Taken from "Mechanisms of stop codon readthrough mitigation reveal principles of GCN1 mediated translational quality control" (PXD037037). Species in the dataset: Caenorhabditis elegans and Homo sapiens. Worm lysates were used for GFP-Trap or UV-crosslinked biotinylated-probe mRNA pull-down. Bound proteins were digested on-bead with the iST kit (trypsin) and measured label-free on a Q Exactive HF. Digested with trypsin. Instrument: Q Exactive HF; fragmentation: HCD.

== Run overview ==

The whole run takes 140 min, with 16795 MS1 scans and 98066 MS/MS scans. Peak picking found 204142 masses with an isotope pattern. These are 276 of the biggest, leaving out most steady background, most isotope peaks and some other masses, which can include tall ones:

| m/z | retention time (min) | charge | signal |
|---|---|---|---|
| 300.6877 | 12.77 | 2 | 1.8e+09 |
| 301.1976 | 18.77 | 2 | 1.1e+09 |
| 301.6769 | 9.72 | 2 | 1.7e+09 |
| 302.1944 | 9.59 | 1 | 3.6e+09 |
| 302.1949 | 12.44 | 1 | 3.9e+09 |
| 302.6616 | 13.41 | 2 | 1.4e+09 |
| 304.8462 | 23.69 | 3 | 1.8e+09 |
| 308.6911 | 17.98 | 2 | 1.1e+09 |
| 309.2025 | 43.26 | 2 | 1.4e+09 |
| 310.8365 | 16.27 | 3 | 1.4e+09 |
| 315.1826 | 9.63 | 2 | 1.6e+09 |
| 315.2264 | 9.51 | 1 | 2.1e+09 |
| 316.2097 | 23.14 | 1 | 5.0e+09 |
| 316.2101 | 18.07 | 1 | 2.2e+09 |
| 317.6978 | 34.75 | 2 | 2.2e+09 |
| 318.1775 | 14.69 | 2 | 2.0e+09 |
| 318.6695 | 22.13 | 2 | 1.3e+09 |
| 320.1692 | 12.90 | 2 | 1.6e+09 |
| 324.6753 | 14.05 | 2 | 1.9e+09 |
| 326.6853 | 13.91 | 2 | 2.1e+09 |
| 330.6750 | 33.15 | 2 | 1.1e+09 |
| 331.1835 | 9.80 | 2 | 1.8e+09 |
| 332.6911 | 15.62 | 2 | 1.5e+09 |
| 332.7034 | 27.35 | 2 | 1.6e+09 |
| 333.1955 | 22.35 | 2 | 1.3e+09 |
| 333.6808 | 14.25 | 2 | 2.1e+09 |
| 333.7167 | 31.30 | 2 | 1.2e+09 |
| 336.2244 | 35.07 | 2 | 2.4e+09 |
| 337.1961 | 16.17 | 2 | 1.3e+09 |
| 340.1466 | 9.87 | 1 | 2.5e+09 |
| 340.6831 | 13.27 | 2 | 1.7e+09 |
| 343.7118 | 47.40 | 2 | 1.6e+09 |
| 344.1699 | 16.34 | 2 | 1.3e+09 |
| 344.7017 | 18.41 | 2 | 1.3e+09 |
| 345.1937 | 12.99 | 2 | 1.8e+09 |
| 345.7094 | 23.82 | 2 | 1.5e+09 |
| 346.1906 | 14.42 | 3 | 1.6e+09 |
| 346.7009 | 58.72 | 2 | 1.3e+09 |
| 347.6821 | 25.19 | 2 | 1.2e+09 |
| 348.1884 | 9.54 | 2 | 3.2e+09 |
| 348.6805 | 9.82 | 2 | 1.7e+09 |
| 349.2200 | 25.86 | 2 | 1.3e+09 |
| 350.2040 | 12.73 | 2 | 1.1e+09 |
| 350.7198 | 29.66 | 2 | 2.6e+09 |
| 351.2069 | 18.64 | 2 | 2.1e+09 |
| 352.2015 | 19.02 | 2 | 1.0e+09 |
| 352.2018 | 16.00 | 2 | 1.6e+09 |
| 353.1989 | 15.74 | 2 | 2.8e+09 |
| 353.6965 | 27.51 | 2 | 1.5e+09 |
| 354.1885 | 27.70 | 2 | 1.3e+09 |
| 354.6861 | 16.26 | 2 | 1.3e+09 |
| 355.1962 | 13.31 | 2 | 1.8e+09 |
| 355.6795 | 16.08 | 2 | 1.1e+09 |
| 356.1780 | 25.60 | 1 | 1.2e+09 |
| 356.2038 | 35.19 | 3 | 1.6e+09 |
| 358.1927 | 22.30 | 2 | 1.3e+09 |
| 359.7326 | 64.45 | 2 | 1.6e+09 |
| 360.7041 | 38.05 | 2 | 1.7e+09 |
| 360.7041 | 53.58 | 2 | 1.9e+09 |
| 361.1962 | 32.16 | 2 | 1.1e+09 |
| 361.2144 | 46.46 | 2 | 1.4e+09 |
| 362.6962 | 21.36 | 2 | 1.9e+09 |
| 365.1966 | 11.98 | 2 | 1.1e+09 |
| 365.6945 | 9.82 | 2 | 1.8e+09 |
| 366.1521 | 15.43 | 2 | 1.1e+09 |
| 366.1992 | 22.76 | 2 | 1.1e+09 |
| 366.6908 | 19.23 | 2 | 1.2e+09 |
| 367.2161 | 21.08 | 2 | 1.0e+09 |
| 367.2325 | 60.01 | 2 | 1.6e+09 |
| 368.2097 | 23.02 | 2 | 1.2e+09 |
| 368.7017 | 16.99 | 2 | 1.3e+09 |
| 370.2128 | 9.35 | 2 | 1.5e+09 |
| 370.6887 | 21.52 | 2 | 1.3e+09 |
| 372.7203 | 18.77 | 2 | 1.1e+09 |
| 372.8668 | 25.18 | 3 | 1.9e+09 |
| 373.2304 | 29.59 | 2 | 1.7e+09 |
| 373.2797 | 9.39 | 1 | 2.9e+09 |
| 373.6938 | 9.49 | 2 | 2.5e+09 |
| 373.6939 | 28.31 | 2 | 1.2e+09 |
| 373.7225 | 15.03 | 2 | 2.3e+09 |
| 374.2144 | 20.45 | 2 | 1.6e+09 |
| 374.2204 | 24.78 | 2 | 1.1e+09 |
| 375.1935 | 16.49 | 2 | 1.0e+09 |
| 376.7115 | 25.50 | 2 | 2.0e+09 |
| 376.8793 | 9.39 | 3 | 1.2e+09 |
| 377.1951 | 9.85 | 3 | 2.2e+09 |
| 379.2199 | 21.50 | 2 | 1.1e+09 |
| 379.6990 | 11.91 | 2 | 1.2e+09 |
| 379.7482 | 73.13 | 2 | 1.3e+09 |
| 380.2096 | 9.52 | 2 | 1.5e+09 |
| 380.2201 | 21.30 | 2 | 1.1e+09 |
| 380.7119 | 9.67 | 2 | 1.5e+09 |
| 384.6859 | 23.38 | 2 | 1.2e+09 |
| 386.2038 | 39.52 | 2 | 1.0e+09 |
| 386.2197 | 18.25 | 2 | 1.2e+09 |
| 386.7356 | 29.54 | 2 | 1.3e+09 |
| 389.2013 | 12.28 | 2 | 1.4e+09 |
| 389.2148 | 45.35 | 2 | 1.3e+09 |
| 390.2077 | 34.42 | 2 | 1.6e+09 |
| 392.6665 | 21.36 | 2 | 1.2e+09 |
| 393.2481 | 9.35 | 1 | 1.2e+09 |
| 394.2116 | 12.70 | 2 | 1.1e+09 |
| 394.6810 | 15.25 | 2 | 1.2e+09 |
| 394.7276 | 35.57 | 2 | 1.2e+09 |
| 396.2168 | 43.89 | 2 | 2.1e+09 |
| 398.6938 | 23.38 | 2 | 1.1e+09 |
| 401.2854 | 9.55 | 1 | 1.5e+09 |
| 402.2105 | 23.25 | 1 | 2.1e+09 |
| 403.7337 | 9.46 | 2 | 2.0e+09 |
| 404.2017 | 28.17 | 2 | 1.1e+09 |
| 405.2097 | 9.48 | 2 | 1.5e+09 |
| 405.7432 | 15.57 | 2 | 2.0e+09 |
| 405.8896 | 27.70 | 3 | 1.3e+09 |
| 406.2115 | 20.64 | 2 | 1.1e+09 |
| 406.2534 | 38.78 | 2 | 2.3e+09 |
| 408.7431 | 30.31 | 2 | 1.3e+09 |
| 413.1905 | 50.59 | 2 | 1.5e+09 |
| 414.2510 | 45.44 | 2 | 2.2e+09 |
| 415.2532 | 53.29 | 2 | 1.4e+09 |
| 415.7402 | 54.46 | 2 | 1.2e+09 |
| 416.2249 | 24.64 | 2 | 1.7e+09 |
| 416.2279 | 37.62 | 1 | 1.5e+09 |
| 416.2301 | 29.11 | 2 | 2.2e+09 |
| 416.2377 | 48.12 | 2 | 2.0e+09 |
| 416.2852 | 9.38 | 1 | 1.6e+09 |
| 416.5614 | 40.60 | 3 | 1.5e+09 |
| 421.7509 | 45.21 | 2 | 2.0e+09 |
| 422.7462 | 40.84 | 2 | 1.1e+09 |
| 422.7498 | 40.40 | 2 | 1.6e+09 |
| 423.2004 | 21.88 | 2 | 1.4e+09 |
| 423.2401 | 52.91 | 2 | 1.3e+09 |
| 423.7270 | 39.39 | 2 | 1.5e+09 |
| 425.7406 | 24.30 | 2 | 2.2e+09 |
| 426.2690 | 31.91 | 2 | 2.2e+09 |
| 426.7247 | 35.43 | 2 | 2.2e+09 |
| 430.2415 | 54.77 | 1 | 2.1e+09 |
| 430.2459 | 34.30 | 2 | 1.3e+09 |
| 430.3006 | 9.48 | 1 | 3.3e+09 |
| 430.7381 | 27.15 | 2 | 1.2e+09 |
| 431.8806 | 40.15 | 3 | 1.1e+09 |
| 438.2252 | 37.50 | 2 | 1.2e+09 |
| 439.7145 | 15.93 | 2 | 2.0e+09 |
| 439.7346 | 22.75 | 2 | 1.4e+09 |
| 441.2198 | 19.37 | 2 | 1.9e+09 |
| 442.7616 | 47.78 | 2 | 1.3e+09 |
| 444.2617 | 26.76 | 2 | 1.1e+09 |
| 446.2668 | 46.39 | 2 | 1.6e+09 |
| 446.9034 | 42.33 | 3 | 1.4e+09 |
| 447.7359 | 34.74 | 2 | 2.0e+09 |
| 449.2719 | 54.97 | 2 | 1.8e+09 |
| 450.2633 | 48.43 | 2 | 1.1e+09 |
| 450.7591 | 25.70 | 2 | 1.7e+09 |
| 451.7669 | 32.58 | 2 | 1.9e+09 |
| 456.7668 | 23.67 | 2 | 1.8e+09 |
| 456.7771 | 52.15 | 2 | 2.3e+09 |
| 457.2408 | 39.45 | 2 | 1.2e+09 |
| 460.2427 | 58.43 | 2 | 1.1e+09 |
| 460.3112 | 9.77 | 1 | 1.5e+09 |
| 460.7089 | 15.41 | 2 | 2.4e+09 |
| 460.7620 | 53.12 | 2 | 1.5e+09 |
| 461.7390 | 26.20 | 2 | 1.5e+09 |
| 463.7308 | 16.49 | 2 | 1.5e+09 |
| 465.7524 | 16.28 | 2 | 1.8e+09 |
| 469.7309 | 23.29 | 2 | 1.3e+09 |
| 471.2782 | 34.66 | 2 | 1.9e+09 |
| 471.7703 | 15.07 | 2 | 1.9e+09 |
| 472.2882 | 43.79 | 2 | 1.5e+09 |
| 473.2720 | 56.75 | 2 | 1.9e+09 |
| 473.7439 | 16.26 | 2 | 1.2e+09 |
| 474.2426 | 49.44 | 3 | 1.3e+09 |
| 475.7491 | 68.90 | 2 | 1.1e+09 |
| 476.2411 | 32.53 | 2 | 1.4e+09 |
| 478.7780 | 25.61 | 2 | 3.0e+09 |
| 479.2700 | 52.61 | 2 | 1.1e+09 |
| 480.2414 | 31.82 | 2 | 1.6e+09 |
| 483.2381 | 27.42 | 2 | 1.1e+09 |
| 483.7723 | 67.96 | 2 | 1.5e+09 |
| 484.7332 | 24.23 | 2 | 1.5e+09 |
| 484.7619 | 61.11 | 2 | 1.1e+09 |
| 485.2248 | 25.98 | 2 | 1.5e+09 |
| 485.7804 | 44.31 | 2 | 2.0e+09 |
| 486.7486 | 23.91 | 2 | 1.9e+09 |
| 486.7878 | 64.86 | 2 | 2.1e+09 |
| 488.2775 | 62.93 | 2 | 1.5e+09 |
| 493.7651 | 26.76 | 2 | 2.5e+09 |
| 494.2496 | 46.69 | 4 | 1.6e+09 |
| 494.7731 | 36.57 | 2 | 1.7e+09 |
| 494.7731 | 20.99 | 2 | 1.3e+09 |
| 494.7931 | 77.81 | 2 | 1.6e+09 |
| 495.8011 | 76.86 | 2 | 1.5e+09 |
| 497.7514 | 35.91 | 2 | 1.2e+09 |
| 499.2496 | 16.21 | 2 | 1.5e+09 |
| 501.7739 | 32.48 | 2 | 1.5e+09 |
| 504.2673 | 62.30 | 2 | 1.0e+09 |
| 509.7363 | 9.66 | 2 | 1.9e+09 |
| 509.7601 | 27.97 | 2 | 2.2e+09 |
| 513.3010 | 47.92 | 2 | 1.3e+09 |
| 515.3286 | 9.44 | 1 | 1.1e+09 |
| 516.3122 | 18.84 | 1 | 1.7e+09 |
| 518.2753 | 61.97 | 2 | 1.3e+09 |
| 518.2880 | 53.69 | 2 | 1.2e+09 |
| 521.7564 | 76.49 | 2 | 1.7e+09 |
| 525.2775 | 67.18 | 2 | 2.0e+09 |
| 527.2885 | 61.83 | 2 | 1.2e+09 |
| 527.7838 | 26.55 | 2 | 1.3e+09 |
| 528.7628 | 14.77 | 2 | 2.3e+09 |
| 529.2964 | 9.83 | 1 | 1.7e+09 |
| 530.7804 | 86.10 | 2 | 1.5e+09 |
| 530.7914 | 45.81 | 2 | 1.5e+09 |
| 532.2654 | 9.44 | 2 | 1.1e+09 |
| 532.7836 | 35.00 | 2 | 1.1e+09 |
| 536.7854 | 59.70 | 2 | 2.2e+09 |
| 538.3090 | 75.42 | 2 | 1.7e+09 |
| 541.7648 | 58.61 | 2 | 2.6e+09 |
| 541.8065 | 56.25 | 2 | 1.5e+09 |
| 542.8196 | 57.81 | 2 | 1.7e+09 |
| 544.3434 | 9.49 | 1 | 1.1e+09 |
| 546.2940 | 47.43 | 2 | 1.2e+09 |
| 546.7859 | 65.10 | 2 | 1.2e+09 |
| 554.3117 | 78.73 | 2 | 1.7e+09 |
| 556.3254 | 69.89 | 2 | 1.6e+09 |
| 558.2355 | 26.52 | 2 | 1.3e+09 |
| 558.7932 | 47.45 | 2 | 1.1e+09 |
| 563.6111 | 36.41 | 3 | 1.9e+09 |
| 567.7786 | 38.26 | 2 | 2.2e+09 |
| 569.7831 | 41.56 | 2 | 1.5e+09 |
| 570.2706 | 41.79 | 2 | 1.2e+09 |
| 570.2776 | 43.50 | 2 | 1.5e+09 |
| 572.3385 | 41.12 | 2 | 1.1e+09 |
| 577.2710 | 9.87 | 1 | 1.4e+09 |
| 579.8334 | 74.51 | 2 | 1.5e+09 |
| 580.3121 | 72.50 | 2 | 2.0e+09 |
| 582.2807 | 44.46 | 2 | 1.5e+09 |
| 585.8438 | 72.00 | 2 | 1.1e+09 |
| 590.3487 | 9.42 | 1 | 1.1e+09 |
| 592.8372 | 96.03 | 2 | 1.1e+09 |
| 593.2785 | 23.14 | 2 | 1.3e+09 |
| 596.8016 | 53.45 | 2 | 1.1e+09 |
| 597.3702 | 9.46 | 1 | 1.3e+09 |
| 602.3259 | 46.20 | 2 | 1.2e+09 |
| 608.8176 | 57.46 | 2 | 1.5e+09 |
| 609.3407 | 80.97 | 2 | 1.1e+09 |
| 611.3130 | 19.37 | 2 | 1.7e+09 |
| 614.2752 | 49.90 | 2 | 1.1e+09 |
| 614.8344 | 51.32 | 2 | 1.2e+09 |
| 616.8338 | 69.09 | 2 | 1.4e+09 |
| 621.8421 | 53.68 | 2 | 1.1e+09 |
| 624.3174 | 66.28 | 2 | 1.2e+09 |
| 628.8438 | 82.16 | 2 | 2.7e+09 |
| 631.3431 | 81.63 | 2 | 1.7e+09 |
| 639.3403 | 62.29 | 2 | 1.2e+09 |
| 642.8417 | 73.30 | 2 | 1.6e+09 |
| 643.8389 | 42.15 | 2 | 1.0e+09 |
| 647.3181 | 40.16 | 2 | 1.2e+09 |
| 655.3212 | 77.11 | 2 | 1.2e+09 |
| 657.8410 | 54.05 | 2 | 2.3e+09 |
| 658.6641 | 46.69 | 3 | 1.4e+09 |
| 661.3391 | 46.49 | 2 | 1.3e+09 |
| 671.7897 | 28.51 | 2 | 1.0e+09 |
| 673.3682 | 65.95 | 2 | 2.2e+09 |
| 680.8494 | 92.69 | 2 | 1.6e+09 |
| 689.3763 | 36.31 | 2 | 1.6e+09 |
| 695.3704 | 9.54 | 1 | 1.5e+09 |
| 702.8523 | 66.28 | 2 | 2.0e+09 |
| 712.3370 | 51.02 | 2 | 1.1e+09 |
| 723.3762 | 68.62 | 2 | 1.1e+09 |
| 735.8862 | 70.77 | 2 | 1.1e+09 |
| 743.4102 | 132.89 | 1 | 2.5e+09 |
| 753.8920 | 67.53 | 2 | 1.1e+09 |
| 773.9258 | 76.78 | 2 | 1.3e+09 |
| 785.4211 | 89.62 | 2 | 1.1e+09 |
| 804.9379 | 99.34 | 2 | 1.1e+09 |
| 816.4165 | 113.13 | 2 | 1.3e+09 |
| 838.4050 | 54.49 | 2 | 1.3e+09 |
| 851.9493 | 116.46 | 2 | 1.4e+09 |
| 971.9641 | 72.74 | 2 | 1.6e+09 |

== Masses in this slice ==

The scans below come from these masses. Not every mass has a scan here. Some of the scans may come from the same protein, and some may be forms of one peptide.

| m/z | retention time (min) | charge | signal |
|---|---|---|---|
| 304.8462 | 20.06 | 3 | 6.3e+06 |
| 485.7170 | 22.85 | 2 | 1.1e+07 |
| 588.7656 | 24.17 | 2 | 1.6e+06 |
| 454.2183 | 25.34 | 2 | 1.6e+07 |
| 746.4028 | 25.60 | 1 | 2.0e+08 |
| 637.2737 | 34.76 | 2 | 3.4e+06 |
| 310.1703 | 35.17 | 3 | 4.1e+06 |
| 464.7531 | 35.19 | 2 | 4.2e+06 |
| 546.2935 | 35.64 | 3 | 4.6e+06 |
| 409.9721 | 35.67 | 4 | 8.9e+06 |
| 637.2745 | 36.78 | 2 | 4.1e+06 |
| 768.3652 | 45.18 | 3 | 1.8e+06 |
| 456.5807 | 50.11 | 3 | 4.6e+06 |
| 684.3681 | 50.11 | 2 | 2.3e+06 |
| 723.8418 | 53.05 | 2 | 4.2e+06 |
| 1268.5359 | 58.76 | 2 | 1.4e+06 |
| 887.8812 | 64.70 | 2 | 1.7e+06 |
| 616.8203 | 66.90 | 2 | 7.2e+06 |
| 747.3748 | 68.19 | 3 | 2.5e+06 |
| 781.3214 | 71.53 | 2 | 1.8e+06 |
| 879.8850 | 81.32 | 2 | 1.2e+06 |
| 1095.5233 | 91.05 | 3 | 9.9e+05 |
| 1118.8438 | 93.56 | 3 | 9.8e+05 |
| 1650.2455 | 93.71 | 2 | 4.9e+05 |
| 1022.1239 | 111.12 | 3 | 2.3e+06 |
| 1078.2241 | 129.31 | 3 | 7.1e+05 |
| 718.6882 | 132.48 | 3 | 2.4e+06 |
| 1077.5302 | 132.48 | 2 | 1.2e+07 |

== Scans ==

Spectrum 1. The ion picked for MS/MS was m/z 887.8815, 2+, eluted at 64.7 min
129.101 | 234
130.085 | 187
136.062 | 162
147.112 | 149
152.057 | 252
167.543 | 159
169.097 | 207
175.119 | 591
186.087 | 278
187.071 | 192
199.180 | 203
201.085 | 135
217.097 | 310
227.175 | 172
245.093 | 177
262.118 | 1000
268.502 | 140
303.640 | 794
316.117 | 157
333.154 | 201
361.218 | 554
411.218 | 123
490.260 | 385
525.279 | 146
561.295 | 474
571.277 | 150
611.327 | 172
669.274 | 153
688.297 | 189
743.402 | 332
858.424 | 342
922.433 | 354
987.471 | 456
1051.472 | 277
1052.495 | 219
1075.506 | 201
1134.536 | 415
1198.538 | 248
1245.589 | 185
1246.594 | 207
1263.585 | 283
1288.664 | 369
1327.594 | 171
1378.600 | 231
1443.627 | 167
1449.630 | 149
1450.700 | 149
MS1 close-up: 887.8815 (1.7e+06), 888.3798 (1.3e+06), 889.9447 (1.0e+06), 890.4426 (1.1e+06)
Best hit: FNADEFEDM(+15.99)VAEK(+58.01)R
Estimated confidence: moderate, 75%
Alternative assignments: something else - very weak, 25%
Annotated peaks: y1 at 175.119, y2 at 361.218, y3 at 490.260, y4 at 561.295, y7 at 922.433, y8 at 1051.472, y9 at 1198.538, y10 at 1327.594, b2 at 262.118, b3 at 333.154, y6-CH4SO at 743.402, y7-CH4SO at 858.424, y8-CH4SO at 987.471, y9-CH4SO at 1134.536, y10-CH4SO at 1263.585, y11-CH4SO at 1378.600, b2-NH3 at 245.093

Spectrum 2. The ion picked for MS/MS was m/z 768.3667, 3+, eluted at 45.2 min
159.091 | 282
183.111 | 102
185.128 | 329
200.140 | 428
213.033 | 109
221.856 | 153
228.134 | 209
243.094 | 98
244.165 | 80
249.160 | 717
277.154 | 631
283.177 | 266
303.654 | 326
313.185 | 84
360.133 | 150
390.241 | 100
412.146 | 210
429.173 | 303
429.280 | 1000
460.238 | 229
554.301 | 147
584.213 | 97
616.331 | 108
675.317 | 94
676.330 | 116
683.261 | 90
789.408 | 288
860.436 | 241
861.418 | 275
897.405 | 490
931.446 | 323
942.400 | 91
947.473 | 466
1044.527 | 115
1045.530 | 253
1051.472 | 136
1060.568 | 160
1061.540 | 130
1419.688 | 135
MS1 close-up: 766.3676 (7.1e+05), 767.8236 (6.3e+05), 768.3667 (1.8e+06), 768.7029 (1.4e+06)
Best hit: ALQENDNVC(+57.02)AQLSAGSTDPGKK
Estimated confidence: strong, 90%
Annotated peaks: y4 at 429.280, y8 at 789.408, y9 at 860.436, y10 at 947.473, y11 at 1060.568, y14 at 1419.688, y18++ at 931.446, b2 at 185.128, b3 at 313.185, y20-NH3++ at 1051.472, internal PGK at 283.177, internal C(+57.02)AQ at 360.133

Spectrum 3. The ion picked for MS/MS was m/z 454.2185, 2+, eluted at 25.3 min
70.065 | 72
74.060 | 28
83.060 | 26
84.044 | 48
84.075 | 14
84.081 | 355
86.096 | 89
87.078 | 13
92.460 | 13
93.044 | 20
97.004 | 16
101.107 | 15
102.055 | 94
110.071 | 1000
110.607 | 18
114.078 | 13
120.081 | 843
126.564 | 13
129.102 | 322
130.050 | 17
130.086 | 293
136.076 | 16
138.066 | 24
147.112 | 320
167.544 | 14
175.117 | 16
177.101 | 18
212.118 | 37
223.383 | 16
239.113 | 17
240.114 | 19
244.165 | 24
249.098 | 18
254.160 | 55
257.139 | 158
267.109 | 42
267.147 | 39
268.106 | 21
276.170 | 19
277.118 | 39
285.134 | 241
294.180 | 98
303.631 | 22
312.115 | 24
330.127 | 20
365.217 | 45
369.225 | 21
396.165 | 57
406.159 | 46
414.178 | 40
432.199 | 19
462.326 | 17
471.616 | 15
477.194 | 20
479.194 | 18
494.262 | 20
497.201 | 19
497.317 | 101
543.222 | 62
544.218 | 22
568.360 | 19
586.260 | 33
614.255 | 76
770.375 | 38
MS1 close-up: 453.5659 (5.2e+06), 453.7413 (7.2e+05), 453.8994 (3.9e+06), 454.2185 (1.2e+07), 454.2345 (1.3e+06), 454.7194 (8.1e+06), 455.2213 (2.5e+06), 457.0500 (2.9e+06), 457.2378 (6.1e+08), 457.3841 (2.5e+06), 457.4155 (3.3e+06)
Best hit: HFEEAFK
Estimated confidence: very strong, 99%
Annotated peaks: y1 at 147.112, y2 at 294.180, y3 at 365.217, y4 at 494.262, y6 at 770.375, b2 at 285.134, b3 at 414.178, b4 at 543.222, b5 at 614.255, y1-H2O at 129.102, y1-NH3 at 130.086, y2-H2O at 276.170, b3-H2O at 396.165, a2 at 257.139, a5 at 586.260, internal FE at 277.118, internal EEA at 330.127, internal FEE at 406.159, internal FEEA at 477.194, E-H2O immonium at 84.044, K-NH3 immonium at 84.081, K immonium at 101.107, E immonium at 102.055, H immonium at 110.071, F immonium at 120.081

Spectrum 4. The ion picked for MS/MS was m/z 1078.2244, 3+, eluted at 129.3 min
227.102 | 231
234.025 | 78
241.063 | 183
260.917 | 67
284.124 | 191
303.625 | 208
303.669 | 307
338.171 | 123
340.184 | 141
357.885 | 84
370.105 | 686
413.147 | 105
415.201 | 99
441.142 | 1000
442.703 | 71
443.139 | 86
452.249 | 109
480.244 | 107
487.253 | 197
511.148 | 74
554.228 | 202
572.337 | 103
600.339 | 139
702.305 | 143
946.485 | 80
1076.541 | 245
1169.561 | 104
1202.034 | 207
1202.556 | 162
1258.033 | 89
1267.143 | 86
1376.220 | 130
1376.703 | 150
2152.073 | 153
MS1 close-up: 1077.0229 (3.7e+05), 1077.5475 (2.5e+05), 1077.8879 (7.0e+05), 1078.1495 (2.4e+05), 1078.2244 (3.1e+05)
Best hit: GPEPVPLEFIPAQGLLGRPGELC(+57.02)AQHFTLS as its M+2 isotope
Estimated confidence: weak, 60%
Alternative assignments: something else - weak, 40%
Annotated peaks: y20 at 2152.073, y25++ at 1376.220, b3 at 284.124, b5 at 480.244, a5 at 452.249

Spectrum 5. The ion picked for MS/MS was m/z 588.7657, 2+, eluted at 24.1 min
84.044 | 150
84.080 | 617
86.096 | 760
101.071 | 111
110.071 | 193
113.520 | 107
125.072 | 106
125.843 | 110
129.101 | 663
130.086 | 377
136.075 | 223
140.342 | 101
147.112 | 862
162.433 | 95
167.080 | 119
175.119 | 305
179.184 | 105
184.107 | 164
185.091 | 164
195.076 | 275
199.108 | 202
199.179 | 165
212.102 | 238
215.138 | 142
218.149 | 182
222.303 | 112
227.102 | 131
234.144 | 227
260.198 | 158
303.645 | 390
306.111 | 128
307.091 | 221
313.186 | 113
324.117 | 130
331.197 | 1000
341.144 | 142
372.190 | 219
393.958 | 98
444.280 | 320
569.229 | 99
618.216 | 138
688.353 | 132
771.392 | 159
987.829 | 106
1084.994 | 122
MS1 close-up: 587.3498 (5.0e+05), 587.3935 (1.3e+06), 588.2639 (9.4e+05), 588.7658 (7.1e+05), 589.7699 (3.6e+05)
Best hit: NPEM(+15.99)EDLPSK as its M+1 isotope
Estimated confidence: very strong, 99%
Annotated peaks: y1 at 147.112, y2 at 234.144, y3 at 331.197, y4 at 444.280, y6 at 688.353, b2 at 212.102, b3 at 341.144, y1-H2O at 129.101, y1-NH3 at 130.086, y3-H2O at 313.186, y7-CH4SO at 771.392, b2-NH3 at 195.076, b3-NH3 at 324.117, a2 at 184.107, internal PS-H2O at 167.080, internal PS at 185.091, internal PE-CO at 199.108, internal PE at 227.102, E-H2O immonium at 84.044, K-NH3 immonium at 84.080, L/I immonium at 86.096

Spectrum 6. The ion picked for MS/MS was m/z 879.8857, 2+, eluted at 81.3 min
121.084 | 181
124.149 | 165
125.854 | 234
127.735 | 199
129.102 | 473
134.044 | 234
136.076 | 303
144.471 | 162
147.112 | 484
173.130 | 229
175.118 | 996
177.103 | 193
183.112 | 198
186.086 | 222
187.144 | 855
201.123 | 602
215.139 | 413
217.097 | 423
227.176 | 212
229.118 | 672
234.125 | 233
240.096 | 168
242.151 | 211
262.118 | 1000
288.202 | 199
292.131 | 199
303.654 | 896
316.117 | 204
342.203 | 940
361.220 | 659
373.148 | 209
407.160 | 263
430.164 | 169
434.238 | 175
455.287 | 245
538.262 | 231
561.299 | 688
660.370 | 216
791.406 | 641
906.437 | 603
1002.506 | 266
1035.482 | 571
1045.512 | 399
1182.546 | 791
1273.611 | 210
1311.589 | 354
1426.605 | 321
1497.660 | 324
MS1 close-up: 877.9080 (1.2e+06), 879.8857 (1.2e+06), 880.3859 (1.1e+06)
Best hit: FNADEFEDMVAEK(+58.01)R
Estimated confidence: moderate, 75%
Alternative assignments: something else - very weak, 25%
Annotated peaks: y1 at 175.118, y2 at 361.220, y4 at 561.299, y5 at 660.370, y6 at 791.406, y7 at 906.437, y8 at 1035.482, y9 at 1182.546, y10 at 1311.589, y11 at 1426.605, y12 at 1497.660, b2 at 262.118, b4-H2O at 430.164, a2 at 234.125, internal NA at 186.086

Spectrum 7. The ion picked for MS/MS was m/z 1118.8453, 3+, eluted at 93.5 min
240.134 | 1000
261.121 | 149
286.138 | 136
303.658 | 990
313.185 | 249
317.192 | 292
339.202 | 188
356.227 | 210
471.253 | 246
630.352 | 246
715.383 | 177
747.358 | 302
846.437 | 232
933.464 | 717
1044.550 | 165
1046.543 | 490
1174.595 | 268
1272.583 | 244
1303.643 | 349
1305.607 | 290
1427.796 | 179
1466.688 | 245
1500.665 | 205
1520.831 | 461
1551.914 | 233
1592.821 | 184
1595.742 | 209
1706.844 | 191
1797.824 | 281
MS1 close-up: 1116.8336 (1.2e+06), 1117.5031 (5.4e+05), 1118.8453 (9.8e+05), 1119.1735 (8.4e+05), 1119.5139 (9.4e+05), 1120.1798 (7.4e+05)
Best hit: AK(+57.02)VDEFPLC(+57.02)GHM(+15.99)VSDEYEQLSSEALEAAR
Estimated confidence: very weak, 30%
Alternative assignments: (+57.02)-AKVDEFPLC(+57.02)GHM(+15.99)VSDEYEQLSSEALEAAR - very weak, 5%; something else - moderate, 65%
Localization is not certain.
Annotated peaks, assuming the first: y3 at 317.192, y6 at 630.352, y8 at 846.437, y9 at 933.464, y10 at 1046.543, y11 at 1174.595, y12 at 1303.643, y13 at 1466.688, y14 at 1595.742, y16 at 1797.824, b3 at 356.227, b4 at 471.253, b6 at 747.358, b2-NH3 at 240.134, b3-NH3 at 339.202

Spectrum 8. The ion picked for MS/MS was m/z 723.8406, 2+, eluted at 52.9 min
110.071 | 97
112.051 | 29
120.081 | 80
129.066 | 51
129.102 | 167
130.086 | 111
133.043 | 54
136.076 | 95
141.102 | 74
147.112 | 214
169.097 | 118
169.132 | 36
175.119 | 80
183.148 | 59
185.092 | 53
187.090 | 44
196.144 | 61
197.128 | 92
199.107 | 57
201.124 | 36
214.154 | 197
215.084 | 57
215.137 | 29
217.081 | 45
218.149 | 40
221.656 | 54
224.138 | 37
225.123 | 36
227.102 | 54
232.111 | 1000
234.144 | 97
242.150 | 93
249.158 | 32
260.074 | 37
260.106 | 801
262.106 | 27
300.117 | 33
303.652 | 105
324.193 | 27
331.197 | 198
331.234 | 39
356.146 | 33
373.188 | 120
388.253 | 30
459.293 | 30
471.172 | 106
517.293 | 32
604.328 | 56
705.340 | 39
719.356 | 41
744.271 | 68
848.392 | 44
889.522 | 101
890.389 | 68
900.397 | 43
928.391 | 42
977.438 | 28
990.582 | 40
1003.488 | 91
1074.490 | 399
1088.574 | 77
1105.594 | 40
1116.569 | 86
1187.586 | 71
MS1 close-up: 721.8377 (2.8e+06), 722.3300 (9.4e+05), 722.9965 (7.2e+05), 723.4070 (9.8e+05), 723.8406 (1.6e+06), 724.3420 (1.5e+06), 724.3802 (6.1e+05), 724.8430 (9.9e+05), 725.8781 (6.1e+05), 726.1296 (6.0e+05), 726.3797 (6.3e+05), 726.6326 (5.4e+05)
Best hit: C(+57.02)VLPEEDSGELAK
Estimated confidence: very strong, 99%
Annotated peaks: y1 at 147.112, y2 at 218.149, y3 at 331.234, y5 at 517.293, y6 at 604.328, y7 at 719.356, y8 at 848.392, y9 at 977.438, y10 at 1074.490, y11 at 1187.586, b2 at 260.106, b3 at 373.188, y1-H2O at 129.102, y1-NH3 at 130.086, y2-NH3 at 201.124, a1 at 133.043, a2 at 232.111, internal PE-CO at 199.107, internal PE at 227.102, internal PEE at 356.146, internal PEED at 471.172

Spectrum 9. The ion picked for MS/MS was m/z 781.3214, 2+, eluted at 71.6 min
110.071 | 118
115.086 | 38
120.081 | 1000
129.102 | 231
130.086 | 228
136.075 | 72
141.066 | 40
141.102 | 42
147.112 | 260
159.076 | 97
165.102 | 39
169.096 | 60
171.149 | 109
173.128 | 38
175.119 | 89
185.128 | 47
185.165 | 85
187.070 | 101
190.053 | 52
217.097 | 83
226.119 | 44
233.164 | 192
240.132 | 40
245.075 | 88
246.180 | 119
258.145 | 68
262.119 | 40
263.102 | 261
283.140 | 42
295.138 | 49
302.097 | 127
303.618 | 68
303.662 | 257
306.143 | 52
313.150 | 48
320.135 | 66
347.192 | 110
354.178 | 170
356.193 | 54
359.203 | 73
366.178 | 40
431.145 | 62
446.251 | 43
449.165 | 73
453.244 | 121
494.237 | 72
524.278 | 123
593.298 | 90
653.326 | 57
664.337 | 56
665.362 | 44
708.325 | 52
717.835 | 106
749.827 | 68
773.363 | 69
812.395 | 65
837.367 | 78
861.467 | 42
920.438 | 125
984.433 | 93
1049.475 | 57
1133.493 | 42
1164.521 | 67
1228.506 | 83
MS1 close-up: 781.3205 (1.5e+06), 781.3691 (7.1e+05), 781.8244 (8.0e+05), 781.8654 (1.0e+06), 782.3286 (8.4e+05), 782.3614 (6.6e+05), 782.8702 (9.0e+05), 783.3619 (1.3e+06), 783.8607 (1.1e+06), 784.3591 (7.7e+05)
Best hit: FN(+0.98)ADEFEDM(+15.99)VAEK
Estimated confidence: very strong, 98%
Annotated peaks: y1 at 147.112, y3 at 347.192, y5 at 593.298, y6 at 708.325, y7 at 837.367, y8 at 984.433, y10 at 1228.506, b2 at 263.102, b4 at 449.165, y1-H2O at 129.102, y1-NH3 at 130.086, y2-H2O at 258.145, y7-CH4SO at 773.363, y8-CH4SO at 920.438, y9-CH4SO at 1049.475, a3 at 306.143, internal N(+0.98)AD at 302.097, F immonium at 120.081

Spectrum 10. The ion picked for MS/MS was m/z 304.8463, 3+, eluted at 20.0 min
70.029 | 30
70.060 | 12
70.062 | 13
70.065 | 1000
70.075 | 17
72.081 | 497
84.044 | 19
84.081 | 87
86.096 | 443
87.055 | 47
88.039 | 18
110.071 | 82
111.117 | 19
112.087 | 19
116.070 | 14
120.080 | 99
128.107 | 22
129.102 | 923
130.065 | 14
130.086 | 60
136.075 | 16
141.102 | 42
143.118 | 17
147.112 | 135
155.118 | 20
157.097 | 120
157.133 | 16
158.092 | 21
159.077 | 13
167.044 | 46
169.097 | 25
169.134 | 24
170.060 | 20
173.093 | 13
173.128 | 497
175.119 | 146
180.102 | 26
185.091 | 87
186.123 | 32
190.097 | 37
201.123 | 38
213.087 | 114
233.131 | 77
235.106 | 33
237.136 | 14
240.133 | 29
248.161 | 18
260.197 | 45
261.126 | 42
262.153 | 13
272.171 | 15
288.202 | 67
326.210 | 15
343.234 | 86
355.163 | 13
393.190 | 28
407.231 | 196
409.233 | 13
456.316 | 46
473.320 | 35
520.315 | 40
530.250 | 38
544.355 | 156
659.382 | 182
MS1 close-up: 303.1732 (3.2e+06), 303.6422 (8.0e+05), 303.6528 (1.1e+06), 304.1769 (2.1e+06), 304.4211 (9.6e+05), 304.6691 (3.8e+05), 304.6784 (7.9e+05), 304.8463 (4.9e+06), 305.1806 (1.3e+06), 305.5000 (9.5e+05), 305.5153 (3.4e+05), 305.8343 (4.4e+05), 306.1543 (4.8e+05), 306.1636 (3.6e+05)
Best hit: GVPDAK(+57.02)IR
Estimated confidence: moderate, 75%
Alternative assignments: something else - very weak, 25%
Annotated peaks: y1 at 175.119, y2 at 288.202, y3 at 473.320, y4 at 544.355, y5 at 659.382, b2 at 157.097, y1-NH3 at 158.092, a2 at 129.102, internal PD-CO at 185.091, internal PD at 213.087, P immonium at 70.065, V immonium at 72.081, L/I immonium at 86.096, D immonium at 88.039, R-NH3 immonium at 112.087

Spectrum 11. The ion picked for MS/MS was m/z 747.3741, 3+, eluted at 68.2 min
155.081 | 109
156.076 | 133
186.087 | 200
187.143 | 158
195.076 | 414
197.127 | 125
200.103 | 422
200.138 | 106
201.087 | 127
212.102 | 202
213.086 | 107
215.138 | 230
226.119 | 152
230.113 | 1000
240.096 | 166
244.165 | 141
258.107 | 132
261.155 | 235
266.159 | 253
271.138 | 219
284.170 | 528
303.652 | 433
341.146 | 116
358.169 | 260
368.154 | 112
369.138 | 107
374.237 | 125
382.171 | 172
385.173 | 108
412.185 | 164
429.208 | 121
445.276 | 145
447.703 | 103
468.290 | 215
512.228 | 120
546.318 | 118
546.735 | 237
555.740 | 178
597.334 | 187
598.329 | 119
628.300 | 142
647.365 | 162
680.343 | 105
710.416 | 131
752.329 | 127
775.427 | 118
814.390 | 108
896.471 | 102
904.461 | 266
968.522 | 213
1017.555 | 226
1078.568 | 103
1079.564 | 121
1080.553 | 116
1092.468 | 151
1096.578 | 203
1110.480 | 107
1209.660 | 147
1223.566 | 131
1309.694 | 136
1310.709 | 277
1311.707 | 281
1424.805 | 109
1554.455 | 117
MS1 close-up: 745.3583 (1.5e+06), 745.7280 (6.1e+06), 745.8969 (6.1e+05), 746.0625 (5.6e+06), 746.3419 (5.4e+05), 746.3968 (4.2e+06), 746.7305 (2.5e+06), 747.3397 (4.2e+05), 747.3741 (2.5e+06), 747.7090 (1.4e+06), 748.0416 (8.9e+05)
Best hit: LRDHDDAAESLIEQTTALNK
Estimated confidence: very strong, 99%
Annotated peaks: y2 at 261.155, y3 at 374.237, y4 at 445.276, y5 at 546.318, y6 at 647.365, y7 at 775.427, y8 at 904.461, y9 at 1017.555, b6 at 752.329, b7++ at 412.185, b8++ at 447.703, b9++ at 512.228, b10 at 1110.480, b10++ at 555.740, b11 at 1223.566, b6-NH3++ at 368.154, b10-H2O at 1092.468, b10-H2O++ at 546.735, internal DAA at 258.107

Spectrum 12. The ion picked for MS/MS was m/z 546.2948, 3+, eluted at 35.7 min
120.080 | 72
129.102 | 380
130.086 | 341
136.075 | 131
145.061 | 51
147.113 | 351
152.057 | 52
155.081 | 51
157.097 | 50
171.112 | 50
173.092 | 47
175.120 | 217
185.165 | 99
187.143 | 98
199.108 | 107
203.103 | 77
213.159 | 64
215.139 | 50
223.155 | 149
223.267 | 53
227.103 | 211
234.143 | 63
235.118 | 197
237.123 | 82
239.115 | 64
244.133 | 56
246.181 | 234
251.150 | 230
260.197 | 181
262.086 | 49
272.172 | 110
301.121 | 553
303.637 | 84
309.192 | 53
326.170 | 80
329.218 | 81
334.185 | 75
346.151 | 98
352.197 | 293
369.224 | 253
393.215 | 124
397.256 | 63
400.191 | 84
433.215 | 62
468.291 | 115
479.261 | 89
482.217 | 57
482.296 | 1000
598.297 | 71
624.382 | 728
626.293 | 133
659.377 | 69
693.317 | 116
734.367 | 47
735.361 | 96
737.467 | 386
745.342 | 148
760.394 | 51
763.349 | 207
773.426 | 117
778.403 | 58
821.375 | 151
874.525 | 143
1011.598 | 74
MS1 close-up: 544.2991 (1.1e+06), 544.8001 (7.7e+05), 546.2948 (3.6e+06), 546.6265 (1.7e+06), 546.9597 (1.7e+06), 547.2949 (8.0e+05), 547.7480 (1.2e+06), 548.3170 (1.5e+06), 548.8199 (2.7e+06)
Best hit: HPEVYHHLGVVPPR
Estimated confidence: very strong, 99%
Annotated peaks: y1 at 175.120, y2 at 272.172, y3 at 369.224, y4 at 468.291, y6 at 624.382, y7 at 737.467, y8 at 874.525, b2 at 235.118, b5 at 626.293, b6 at 763.349, y3-NH3 at 352.197, b3-H2O at 346.151, b6-H2O at 745.342, a5 at 598.297, a6 at 735.361, internal PEV at 326.170, Y immonium at 136.075

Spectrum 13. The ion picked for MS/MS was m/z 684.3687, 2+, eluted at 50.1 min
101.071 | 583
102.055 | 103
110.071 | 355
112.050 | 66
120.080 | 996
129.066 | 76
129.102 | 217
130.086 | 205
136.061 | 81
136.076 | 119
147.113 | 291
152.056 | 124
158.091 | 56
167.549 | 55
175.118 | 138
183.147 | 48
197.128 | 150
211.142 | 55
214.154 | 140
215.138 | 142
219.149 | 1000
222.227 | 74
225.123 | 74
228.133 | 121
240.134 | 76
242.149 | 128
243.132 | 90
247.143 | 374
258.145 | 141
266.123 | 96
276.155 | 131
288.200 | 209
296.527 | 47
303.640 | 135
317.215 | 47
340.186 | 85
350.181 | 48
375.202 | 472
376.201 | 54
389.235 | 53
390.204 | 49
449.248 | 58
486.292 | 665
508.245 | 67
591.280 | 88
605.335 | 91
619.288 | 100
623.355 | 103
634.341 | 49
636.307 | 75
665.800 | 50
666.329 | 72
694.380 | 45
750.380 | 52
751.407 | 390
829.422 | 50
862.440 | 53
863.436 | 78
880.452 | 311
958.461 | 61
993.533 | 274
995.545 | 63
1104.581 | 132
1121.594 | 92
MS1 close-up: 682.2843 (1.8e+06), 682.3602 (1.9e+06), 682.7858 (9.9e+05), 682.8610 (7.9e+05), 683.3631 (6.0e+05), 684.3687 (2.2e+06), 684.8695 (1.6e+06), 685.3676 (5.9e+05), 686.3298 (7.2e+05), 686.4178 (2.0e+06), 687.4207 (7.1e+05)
Best hit: FVQLEGAHPLEK
Estimated confidence: very strong, 99%
Annotated peaks: y1 at 147.113, y2 at 276.155, y3 at 389.235, y4 at 486.292, y5 at 623.355, y6 at 694.380, y7 at 751.407, y8 at 880.452, y9 at 993.533, y10 at 1121.594, b2 at 247.143, b3 at 375.202, y1-H2O at 129.102, y1-NH3 at 130.086, y2-H2O at 258.145, y5-H2O at 605.335, y8-H2O at 862.440, a2 at 219.149, internal GA at 129.066, internal PL-CO at 183.147, internal PL at 211.142, internal QL-CO at 214.154, internal LE-CO at 215.138, internal LE-H2O at 225.123, internal VQ at 228.133, internal QL at 242.149, internal LE at 243.132, internal GAH at 266.123, internal PLE at 340.186, Q immonium at 101.071, E immonium at 102.055, H immonium at 110.071, F immonium at 120.080

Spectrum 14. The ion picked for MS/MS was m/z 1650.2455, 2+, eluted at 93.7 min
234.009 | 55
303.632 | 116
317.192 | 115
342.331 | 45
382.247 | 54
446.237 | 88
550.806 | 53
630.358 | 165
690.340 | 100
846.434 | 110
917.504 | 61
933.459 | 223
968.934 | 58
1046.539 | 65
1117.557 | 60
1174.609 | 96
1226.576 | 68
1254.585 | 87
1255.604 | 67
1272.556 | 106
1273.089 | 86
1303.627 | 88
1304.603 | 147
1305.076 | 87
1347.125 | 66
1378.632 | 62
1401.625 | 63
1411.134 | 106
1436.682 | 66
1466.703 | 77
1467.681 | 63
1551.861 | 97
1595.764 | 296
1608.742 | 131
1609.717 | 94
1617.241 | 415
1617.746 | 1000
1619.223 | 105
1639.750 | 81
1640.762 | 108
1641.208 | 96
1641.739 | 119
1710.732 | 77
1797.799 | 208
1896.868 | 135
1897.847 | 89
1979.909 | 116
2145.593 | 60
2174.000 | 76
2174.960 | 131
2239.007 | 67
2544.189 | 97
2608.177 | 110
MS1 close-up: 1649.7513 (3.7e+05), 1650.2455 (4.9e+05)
Best hit: AKVDEFPLC(+57.02)GHM(+15.99)VSDEYEQLSSEALEAAR as its M+2 isotope
Estimated confidence: very strong, 99%
Annotated peaks: y3 at 317.192, y4 at 446.237, y6 at 630.358, y8 at 846.434, y9 at 933.459, y10 at 1046.539, y11 at 1174.609, y12 at 1303.627, y13 at 1466.703, y14 at 1595.764, y16 at 1797.799, y17 at 1896.868, y23 at 2608.177, y23++ at 1304.603, b6 at 690.340, b11 at 1254.585, b12 at 1401.625, y18-CH4SO at 1979.909, y20-CH4SO at 2174.000, parent-CH4SO++ at 1617.241, parent-NH3++ at 1640.762, parent-CH4SO++ isotope at 1617.746

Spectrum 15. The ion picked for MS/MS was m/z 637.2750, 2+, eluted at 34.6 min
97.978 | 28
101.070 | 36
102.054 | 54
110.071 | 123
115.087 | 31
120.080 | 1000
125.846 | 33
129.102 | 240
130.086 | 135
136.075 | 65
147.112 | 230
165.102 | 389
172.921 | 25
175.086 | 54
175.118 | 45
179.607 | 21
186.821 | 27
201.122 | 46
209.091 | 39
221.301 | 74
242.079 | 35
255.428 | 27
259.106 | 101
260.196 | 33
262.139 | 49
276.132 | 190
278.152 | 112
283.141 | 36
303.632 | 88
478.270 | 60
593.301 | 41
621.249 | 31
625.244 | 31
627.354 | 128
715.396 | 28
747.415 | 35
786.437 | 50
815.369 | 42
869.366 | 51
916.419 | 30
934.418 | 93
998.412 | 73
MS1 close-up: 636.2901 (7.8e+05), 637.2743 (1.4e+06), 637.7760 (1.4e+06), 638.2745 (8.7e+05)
Best hit: FQEEM(+15.99)DTVMK
Estimated confidence: very strong, 99%
Annotated peaks: y1 at 147.112, y2 at 278.152, y4 at 478.270, y5 at 593.301, y7 at 869.366, y8 at 998.412, b2 at 276.132, y1-H2O at 129.102, y1-NH3 at 130.086, y8-CH4SO at 934.418, b2-NH3 at 259.106, internal TV at 201.122, Q immonium at 101.070, E immonium at 102.054, F immonium at 120.080

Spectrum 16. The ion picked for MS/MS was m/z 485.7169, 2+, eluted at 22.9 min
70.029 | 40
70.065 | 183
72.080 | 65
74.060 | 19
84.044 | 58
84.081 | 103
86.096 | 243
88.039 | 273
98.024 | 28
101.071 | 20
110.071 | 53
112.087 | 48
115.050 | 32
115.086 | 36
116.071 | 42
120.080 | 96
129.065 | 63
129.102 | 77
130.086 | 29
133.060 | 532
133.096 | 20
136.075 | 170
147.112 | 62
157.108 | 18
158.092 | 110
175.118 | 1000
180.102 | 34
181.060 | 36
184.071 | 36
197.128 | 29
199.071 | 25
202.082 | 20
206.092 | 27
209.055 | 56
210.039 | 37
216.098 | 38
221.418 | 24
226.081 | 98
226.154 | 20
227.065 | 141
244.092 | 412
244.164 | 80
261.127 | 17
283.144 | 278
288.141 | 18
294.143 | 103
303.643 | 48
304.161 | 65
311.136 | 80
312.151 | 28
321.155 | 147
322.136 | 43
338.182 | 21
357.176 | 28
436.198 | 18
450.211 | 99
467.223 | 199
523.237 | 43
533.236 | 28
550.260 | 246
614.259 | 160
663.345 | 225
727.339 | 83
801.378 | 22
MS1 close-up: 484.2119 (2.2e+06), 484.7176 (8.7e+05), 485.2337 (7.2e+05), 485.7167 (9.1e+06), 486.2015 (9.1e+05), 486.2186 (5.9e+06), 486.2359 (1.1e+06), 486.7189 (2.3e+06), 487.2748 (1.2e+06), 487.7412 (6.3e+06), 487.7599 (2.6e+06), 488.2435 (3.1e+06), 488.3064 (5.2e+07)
Best hit: DQIM(+15.99)YER
Estimated confidence: very strong, 99%
Annotated peaks: y1 at 175.118, y2 at 304.161, y3 at 467.223, y4 at 614.259, y5 at 727.339, b2 at 244.092, b3 at 357.176, y1-H2O at 157.108, y1-NH3 at 158.092, y4-CH4SO at 550.260, y5-CH4SO at 663.345, b2-H2O at 226.081, b2-NH3 at 227.065, a1 at 88.039, a2 at 216.098, internal IM(+15.99) at 261.127, E-H2O immonium at 84.044, L/I immonium at 86.096, Q immonium at 101.071, R-NH3 immonium at 112.087, Y immonium at 136.075

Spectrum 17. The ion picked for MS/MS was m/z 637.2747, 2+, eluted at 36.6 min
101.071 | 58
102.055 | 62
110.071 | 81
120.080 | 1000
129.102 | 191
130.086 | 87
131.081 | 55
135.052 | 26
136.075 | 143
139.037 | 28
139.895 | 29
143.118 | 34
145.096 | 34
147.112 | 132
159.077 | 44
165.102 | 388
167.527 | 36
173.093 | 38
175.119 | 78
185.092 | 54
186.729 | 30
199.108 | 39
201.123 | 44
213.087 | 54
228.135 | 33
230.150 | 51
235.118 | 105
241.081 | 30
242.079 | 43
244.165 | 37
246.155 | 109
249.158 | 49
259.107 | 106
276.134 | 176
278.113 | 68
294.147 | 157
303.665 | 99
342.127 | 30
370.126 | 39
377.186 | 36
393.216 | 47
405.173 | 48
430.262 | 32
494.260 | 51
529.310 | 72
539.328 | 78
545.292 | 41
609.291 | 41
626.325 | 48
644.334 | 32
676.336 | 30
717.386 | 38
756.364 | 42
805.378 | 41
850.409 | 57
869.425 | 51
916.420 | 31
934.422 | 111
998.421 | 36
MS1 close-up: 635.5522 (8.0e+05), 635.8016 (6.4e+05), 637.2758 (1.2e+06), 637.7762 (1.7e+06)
The same precursor as scan 15, but 2 min later. A modification may sit on another residue here, which would move the fragments between the two sites. The peaks in common include scan 15's b2, y1 and y8.
Best hit: FQEEMDTVM(+15.99)K
Estimated confidence: very strong, 99%
Annotated peaks: y1 at 147.112, y2 at 294.147, y3 at 393.216, y4 at 494.260, y5 at 609.291, y8 at 998.421, b2 at 276.134, b3 at 405.173, y1-H2O at 129.102, y1-NH3 at 130.086, y2-CH4SO at 230.150, y4-CH4SO at 430.262, y5-CH4SO at 545.292, y6-CH4SO at 676.336, y7-CH4SO at 805.378, y8-CH4SO at 934.422, b2-NH3 at 259.107, a3 at 377.186, Q immonium at 101.071, E immonium at 102.055, F immonium at 120.080

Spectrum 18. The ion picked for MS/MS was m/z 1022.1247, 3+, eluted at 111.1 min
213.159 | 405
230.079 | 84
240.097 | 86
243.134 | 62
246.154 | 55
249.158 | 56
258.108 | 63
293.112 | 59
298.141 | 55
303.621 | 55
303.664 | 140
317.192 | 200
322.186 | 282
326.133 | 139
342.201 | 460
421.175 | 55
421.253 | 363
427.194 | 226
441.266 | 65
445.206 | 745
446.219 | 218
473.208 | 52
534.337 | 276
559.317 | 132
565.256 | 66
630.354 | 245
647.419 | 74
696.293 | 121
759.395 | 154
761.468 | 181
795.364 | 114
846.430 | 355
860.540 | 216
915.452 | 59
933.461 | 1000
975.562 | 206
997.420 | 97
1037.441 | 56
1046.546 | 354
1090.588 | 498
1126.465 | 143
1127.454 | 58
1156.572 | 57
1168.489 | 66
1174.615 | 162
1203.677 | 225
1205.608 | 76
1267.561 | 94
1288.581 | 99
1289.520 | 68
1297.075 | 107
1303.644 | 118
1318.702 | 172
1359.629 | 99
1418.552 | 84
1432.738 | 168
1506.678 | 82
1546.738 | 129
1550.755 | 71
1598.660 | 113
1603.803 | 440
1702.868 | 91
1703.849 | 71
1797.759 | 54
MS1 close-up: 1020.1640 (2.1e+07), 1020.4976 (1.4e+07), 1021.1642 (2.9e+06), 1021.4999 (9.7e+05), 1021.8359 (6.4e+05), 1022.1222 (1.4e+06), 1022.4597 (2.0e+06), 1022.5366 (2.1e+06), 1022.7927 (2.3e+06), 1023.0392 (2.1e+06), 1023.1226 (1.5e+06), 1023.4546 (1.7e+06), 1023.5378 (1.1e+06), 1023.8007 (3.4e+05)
Best hit: VD(-18.01)EFPLC(+57.02)GHMVSDEYEQLSSEALEAAR
Estimated confidence: moderate, 75%
Alternative assignments: VDE(-18.01)FPLC(+57.02)GHMVSDEYEQLSSEALEAAR - very weak, 10%
Localization is not certain.
Annotated peaks, assuming the first: y2 at 246.154, y3 at 317.192, y5 at 559.317, y6 at 630.354, y7 at 759.395, y8 at 846.430, y9 at 933.461, y10 at 1046.546, y11 at 1174.615, y12 at 1303.644, b3 at 326.133, b4 at 473.208, b9 at 1037.441, b10 at 1168.489, b11 at 1267.561, b14 at 1598.660, y9-H2O at 915.452, a3 at 298.141, a4 at 445.206, internal PLC(+57.02)GH at 565.256, internal PLC(+57.02)GHM at 696.293

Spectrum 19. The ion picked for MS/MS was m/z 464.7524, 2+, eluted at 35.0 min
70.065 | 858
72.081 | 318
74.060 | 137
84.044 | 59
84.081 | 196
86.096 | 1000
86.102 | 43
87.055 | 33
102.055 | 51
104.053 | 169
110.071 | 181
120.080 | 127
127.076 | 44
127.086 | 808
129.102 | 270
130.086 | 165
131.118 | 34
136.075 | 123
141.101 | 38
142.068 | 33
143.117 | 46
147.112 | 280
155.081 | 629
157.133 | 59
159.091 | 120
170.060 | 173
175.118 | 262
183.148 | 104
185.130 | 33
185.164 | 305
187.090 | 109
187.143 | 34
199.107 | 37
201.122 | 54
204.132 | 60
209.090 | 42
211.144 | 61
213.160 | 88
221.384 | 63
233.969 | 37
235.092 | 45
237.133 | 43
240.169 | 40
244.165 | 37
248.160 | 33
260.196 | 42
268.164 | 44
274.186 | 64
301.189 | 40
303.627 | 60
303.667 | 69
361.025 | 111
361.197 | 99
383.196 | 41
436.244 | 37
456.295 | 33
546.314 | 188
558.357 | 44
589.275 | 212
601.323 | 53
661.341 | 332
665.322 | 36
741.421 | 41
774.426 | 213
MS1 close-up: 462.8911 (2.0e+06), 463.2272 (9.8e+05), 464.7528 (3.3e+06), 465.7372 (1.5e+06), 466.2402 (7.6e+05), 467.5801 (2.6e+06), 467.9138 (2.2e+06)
Best hit: GPLDK(+57.02)WR
Estimated confidence: strong, 90%
Annotated peaks: y1 at 175.118, y2 at 361.197, y3 at 546.314, y4 at 661.341, y5 at 774.426, y6++ at 436.244, b2 at 155.081, b3 at 268.164, b4 at 383.196, a2 at 127.086, a3 at 240.169, internal PL-CO at 183.148, internal PL at 211.144, P immonium at 70.065, L/I immonium at 86.096, W immonium at 159.091

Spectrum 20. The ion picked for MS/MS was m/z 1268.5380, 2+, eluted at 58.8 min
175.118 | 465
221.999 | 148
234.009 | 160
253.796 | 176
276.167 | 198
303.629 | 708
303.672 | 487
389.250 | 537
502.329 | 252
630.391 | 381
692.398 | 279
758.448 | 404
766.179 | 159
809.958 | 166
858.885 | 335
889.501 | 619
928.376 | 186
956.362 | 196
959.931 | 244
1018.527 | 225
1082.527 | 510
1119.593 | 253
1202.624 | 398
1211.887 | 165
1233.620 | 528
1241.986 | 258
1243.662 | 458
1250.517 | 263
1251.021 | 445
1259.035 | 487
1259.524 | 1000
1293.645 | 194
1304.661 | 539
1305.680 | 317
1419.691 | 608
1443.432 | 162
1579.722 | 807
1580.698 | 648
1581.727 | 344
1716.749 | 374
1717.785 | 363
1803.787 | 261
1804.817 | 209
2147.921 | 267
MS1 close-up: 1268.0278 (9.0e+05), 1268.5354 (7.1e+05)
Best hit: EETEENSHC(+57.02)DANTEMQQILTR as its M+1 isotope
Estimated confidence: very strong, 99%
Annotated peaks: y1 at 175.118, y2 at 276.167, y3 at 389.250, y4 at 502.329, y5 at 630.391, y6 at 758.448, y7 at 889.501, y8 at 1018.527, y9 at 1119.593, y10 at 1233.620, y11 at 1304.661, y12 at 1419.691, y13 at 1579.722, y14 at 1716.749, y14++ at 858.885, y15 at 1803.787, b8 at 956.362, parent-H2O++ at 1259.035, parent-NH3++ at 1259.524

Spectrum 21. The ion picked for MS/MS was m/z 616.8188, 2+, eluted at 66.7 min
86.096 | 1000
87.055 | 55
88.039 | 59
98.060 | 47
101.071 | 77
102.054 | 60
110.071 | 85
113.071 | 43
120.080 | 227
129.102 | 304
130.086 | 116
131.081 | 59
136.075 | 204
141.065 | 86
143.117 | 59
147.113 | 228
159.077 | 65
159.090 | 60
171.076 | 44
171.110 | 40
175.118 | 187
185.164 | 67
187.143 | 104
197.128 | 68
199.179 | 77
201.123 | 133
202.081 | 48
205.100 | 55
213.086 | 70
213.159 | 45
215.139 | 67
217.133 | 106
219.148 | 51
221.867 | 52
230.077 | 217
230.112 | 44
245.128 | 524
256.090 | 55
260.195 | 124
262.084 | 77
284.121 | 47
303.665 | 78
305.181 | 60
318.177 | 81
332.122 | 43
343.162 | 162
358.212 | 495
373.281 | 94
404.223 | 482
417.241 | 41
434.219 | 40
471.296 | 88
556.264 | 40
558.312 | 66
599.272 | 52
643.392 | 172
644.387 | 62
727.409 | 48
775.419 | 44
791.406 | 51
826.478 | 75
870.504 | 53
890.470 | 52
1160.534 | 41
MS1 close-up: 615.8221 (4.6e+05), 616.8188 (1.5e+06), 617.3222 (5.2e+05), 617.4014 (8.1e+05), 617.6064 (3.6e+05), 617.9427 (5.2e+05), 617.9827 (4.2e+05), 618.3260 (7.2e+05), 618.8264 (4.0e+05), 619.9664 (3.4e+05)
Best hit: NDIVNM(+15.99)LVGNK
Estimated confidence: very strong, 99%
Annotated peaks: y1 at 147.113, y3 at 318.177, y4 at 417.241, y7 at 791.406, y8 at 890.470, b2 at 230.077, b3 at 343.162, b5 at 556.264, y1-H2O at 129.102, y1-NH3 at 130.086, y7-CH4SO at 727.409, y8-CH4SO at 826.478, a1 at 87.055, a2 at 202.081, L/I immonium at 86.096, D immonium at 88.039

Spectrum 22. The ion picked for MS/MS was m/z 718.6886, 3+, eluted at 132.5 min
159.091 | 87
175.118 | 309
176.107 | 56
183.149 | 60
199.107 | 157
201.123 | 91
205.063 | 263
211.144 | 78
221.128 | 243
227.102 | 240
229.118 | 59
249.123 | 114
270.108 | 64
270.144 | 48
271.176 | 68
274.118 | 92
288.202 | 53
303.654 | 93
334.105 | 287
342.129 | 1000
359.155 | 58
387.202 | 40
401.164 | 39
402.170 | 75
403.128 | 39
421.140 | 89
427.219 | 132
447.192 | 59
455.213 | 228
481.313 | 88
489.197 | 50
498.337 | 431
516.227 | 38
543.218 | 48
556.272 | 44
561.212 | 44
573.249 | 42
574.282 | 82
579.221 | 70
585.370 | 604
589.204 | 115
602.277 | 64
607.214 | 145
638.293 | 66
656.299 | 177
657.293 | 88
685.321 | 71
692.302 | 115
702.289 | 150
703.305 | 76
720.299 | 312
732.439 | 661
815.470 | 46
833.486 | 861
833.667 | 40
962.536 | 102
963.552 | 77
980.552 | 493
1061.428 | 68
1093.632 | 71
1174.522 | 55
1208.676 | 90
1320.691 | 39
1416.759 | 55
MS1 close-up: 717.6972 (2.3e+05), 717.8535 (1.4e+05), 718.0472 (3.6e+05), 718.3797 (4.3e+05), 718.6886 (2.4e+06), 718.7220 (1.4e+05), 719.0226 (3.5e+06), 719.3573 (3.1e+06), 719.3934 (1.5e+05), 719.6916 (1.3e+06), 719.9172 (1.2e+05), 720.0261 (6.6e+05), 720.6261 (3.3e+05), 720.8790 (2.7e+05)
Best hit: M(+15.99)GESWIPEDLFTFSPILR
Estimated confidence: very strong, 99%
Annotated peaks: y1 at 175.118, y2 at 288.202, y4 at 498.337, y5 at 585.370, y6 at 732.439, y7 at 833.486, y8 at 980.552, y9 at 1093.632, b2 at 205.063, b3 at 334.105, b4 at 421.140, b5 at 607.214, b6 at 720.299, b9 at 1061.428, y2-NH3 at 271.176, y4-NH3 at 481.313, y7-H2O at 815.470, y8-H2O at 962.536, y11-NH3 at 1320.691, y12-H2O at 1416.759, b3-CH4SO at 270.108, b4-H2O at 403.128, b5-CH4SO at 543.218, b5-H2O at 589.204, b6-CH4SO at 656.299, b6-H2O at 702.289, a5 at 579.221, a6 at 692.302, internal IP-CO at 183.149, internal PE-CO at 199.107, internal DL-CO at 201.123, internal IP at 211.144, internal FT-CO at 221.128, internal PE at 227.102, internal DL at 229.118, internal FT at 249.123, internal SW at 274.118, internal PED at 342.129, internal SWI at 387.202, internal IPED at 455.213, internal PEDLF at 602.277, W immonium at 159.091

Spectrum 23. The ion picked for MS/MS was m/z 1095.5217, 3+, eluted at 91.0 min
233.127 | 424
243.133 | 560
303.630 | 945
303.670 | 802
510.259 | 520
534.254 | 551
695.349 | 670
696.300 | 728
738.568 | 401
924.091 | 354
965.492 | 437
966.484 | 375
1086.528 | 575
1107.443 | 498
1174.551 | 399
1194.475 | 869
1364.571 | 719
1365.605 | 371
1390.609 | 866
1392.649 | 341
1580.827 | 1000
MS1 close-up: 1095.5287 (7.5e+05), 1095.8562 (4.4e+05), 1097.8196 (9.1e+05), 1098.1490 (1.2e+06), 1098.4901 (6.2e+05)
Best hit: ISDAITHLNPENVTDVSLGISSNEQDQGSDK as its M+1 isotope
Estimated confidence: weak, 60%
Alternative assignments: something else - weak, 40%
Annotated peaks: y5 at 534.254, y10 at 1107.443, y11 at 1194.475, y13 at 1364.571, y26++ at 1392.649, b9 at 965.492, b11-NH3 at 1174.551

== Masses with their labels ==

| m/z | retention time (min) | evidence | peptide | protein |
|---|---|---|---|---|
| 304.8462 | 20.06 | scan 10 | GVPDAK(+57.02)IR (uncertain) | RPL10 (or a close relative), if the peptide is right |
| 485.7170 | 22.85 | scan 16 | DQIM(+15.99)YER | NVL |
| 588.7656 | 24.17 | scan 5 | NPEM(+15.99)EDLPSK as its M+1 isotope | NVL |
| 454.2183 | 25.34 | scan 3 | HFEEAFK | NVL |
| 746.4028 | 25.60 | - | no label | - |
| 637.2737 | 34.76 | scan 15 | FQEEM(+15.99)DTVMK | GNL2 |
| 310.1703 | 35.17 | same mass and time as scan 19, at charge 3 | GPLDK(+57.02)WR | RPL10 (or a close relative) |
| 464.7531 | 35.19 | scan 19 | GPLDK(+57.02)WR | RPL10 (or a close relative) |
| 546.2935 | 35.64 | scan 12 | HPEVYHHLGVVPPR | NVL |
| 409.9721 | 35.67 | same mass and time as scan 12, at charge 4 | HPEVYHHLGVVPPR | NVL |
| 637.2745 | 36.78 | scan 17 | FQEEMDTVM(+15.99)K | GNL2 |
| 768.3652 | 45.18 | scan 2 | ALQENDNVC(+57.02)AQLSAGSTDPGKK | CNOT10 |
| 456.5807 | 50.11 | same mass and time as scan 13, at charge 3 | FVQLEGAHPLEK | NOC4L |
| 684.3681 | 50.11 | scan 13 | FVQLEGAHPLEK | NOC4L |
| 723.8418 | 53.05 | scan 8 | C(+57.02)VLPEEDSGELAK | STRAP |
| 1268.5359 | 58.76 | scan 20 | EETEENSHC(+57.02)DANTEMQQILTR as its M+1 isotope | GNL2 |
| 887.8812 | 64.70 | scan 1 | FNADEFEDM(+15.99)VAEK(+58.01)R (uncertain) | RPL10, if the peptide is right |
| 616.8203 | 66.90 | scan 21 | NDIVNM(+15.99)LVGNK | RAB18 |
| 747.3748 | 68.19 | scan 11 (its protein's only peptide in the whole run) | LRDHDDAAESLIEQTTALNK | FGFR1OP2 (rests on one peptide) |
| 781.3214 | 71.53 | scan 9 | FN(+0.98)ADEFEDM(+15.99)VAEK | RPL10 |
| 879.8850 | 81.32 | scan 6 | FNADEFEDMVAEK(+58.01)R (uncertain) | RPL10, if the peptide is right |
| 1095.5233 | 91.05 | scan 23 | ISDAITHLNPENVTDVSLGISSNEQDQGSDK as its M+1 isotope (uncertain) | CNOT10, if the peptide is right |
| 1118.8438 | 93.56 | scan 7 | AK(+57.02)VDEFPLC(+57.02)GHM(+15.99)VSDEYEQLSSEALEAAR (only a guess) | RPL10, if the peptide is right |
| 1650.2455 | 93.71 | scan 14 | AKVDEFPLC(+57.02)GHM(+15.99)VSDEYEQLSSEALEAAR as its M+2 isotope | RPL10 |
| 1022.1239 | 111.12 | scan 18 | VD(-18.01)EFPLC(+57.02)GHMVSDEYEQLSSEALEAAR (site uncertain) | RPL10 |
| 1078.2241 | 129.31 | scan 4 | GPEPVPLEFIPAQGLLGRPGELC(+57.02)AQHFTLS as its M+2 isotope (uncertain) | NOC4L, if the peptide is right |
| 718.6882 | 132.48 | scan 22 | M(+15.99)GESWIPEDLFTFSPILR | COX15 |
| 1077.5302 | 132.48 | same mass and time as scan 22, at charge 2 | M(+15.99)GESWIPEDLFTFSPILR | COX15 |

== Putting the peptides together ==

- Scans 3, 5, 12 and 16: 4 peptides of Nuclear valosin-containing protein-like (NVL, O15381, Homo sapiens). These scans cover residues 286-299, 500-509, 827-833 and 843-849 of its 856 residues.
- Scans 9, 14, 18 and 19: 4 peptides of Large ribosomal subunit protein uL16 (RPL10, P27635, Homo sapiens). These scans cover residues 41-69, 176-188 and 204-210 of its 214 residues. 1 of the peptides could also come from a close relative. Scans 1, 6, 7 and 10 may belong here too.
- Scans 15, 17 and 20: 2 peptides of Nucleolar GTP-binding protein 2 (GNL2, Q13823, Homo sapiens). These scans cover residues 95-104 and 508-528 of its 731 residues.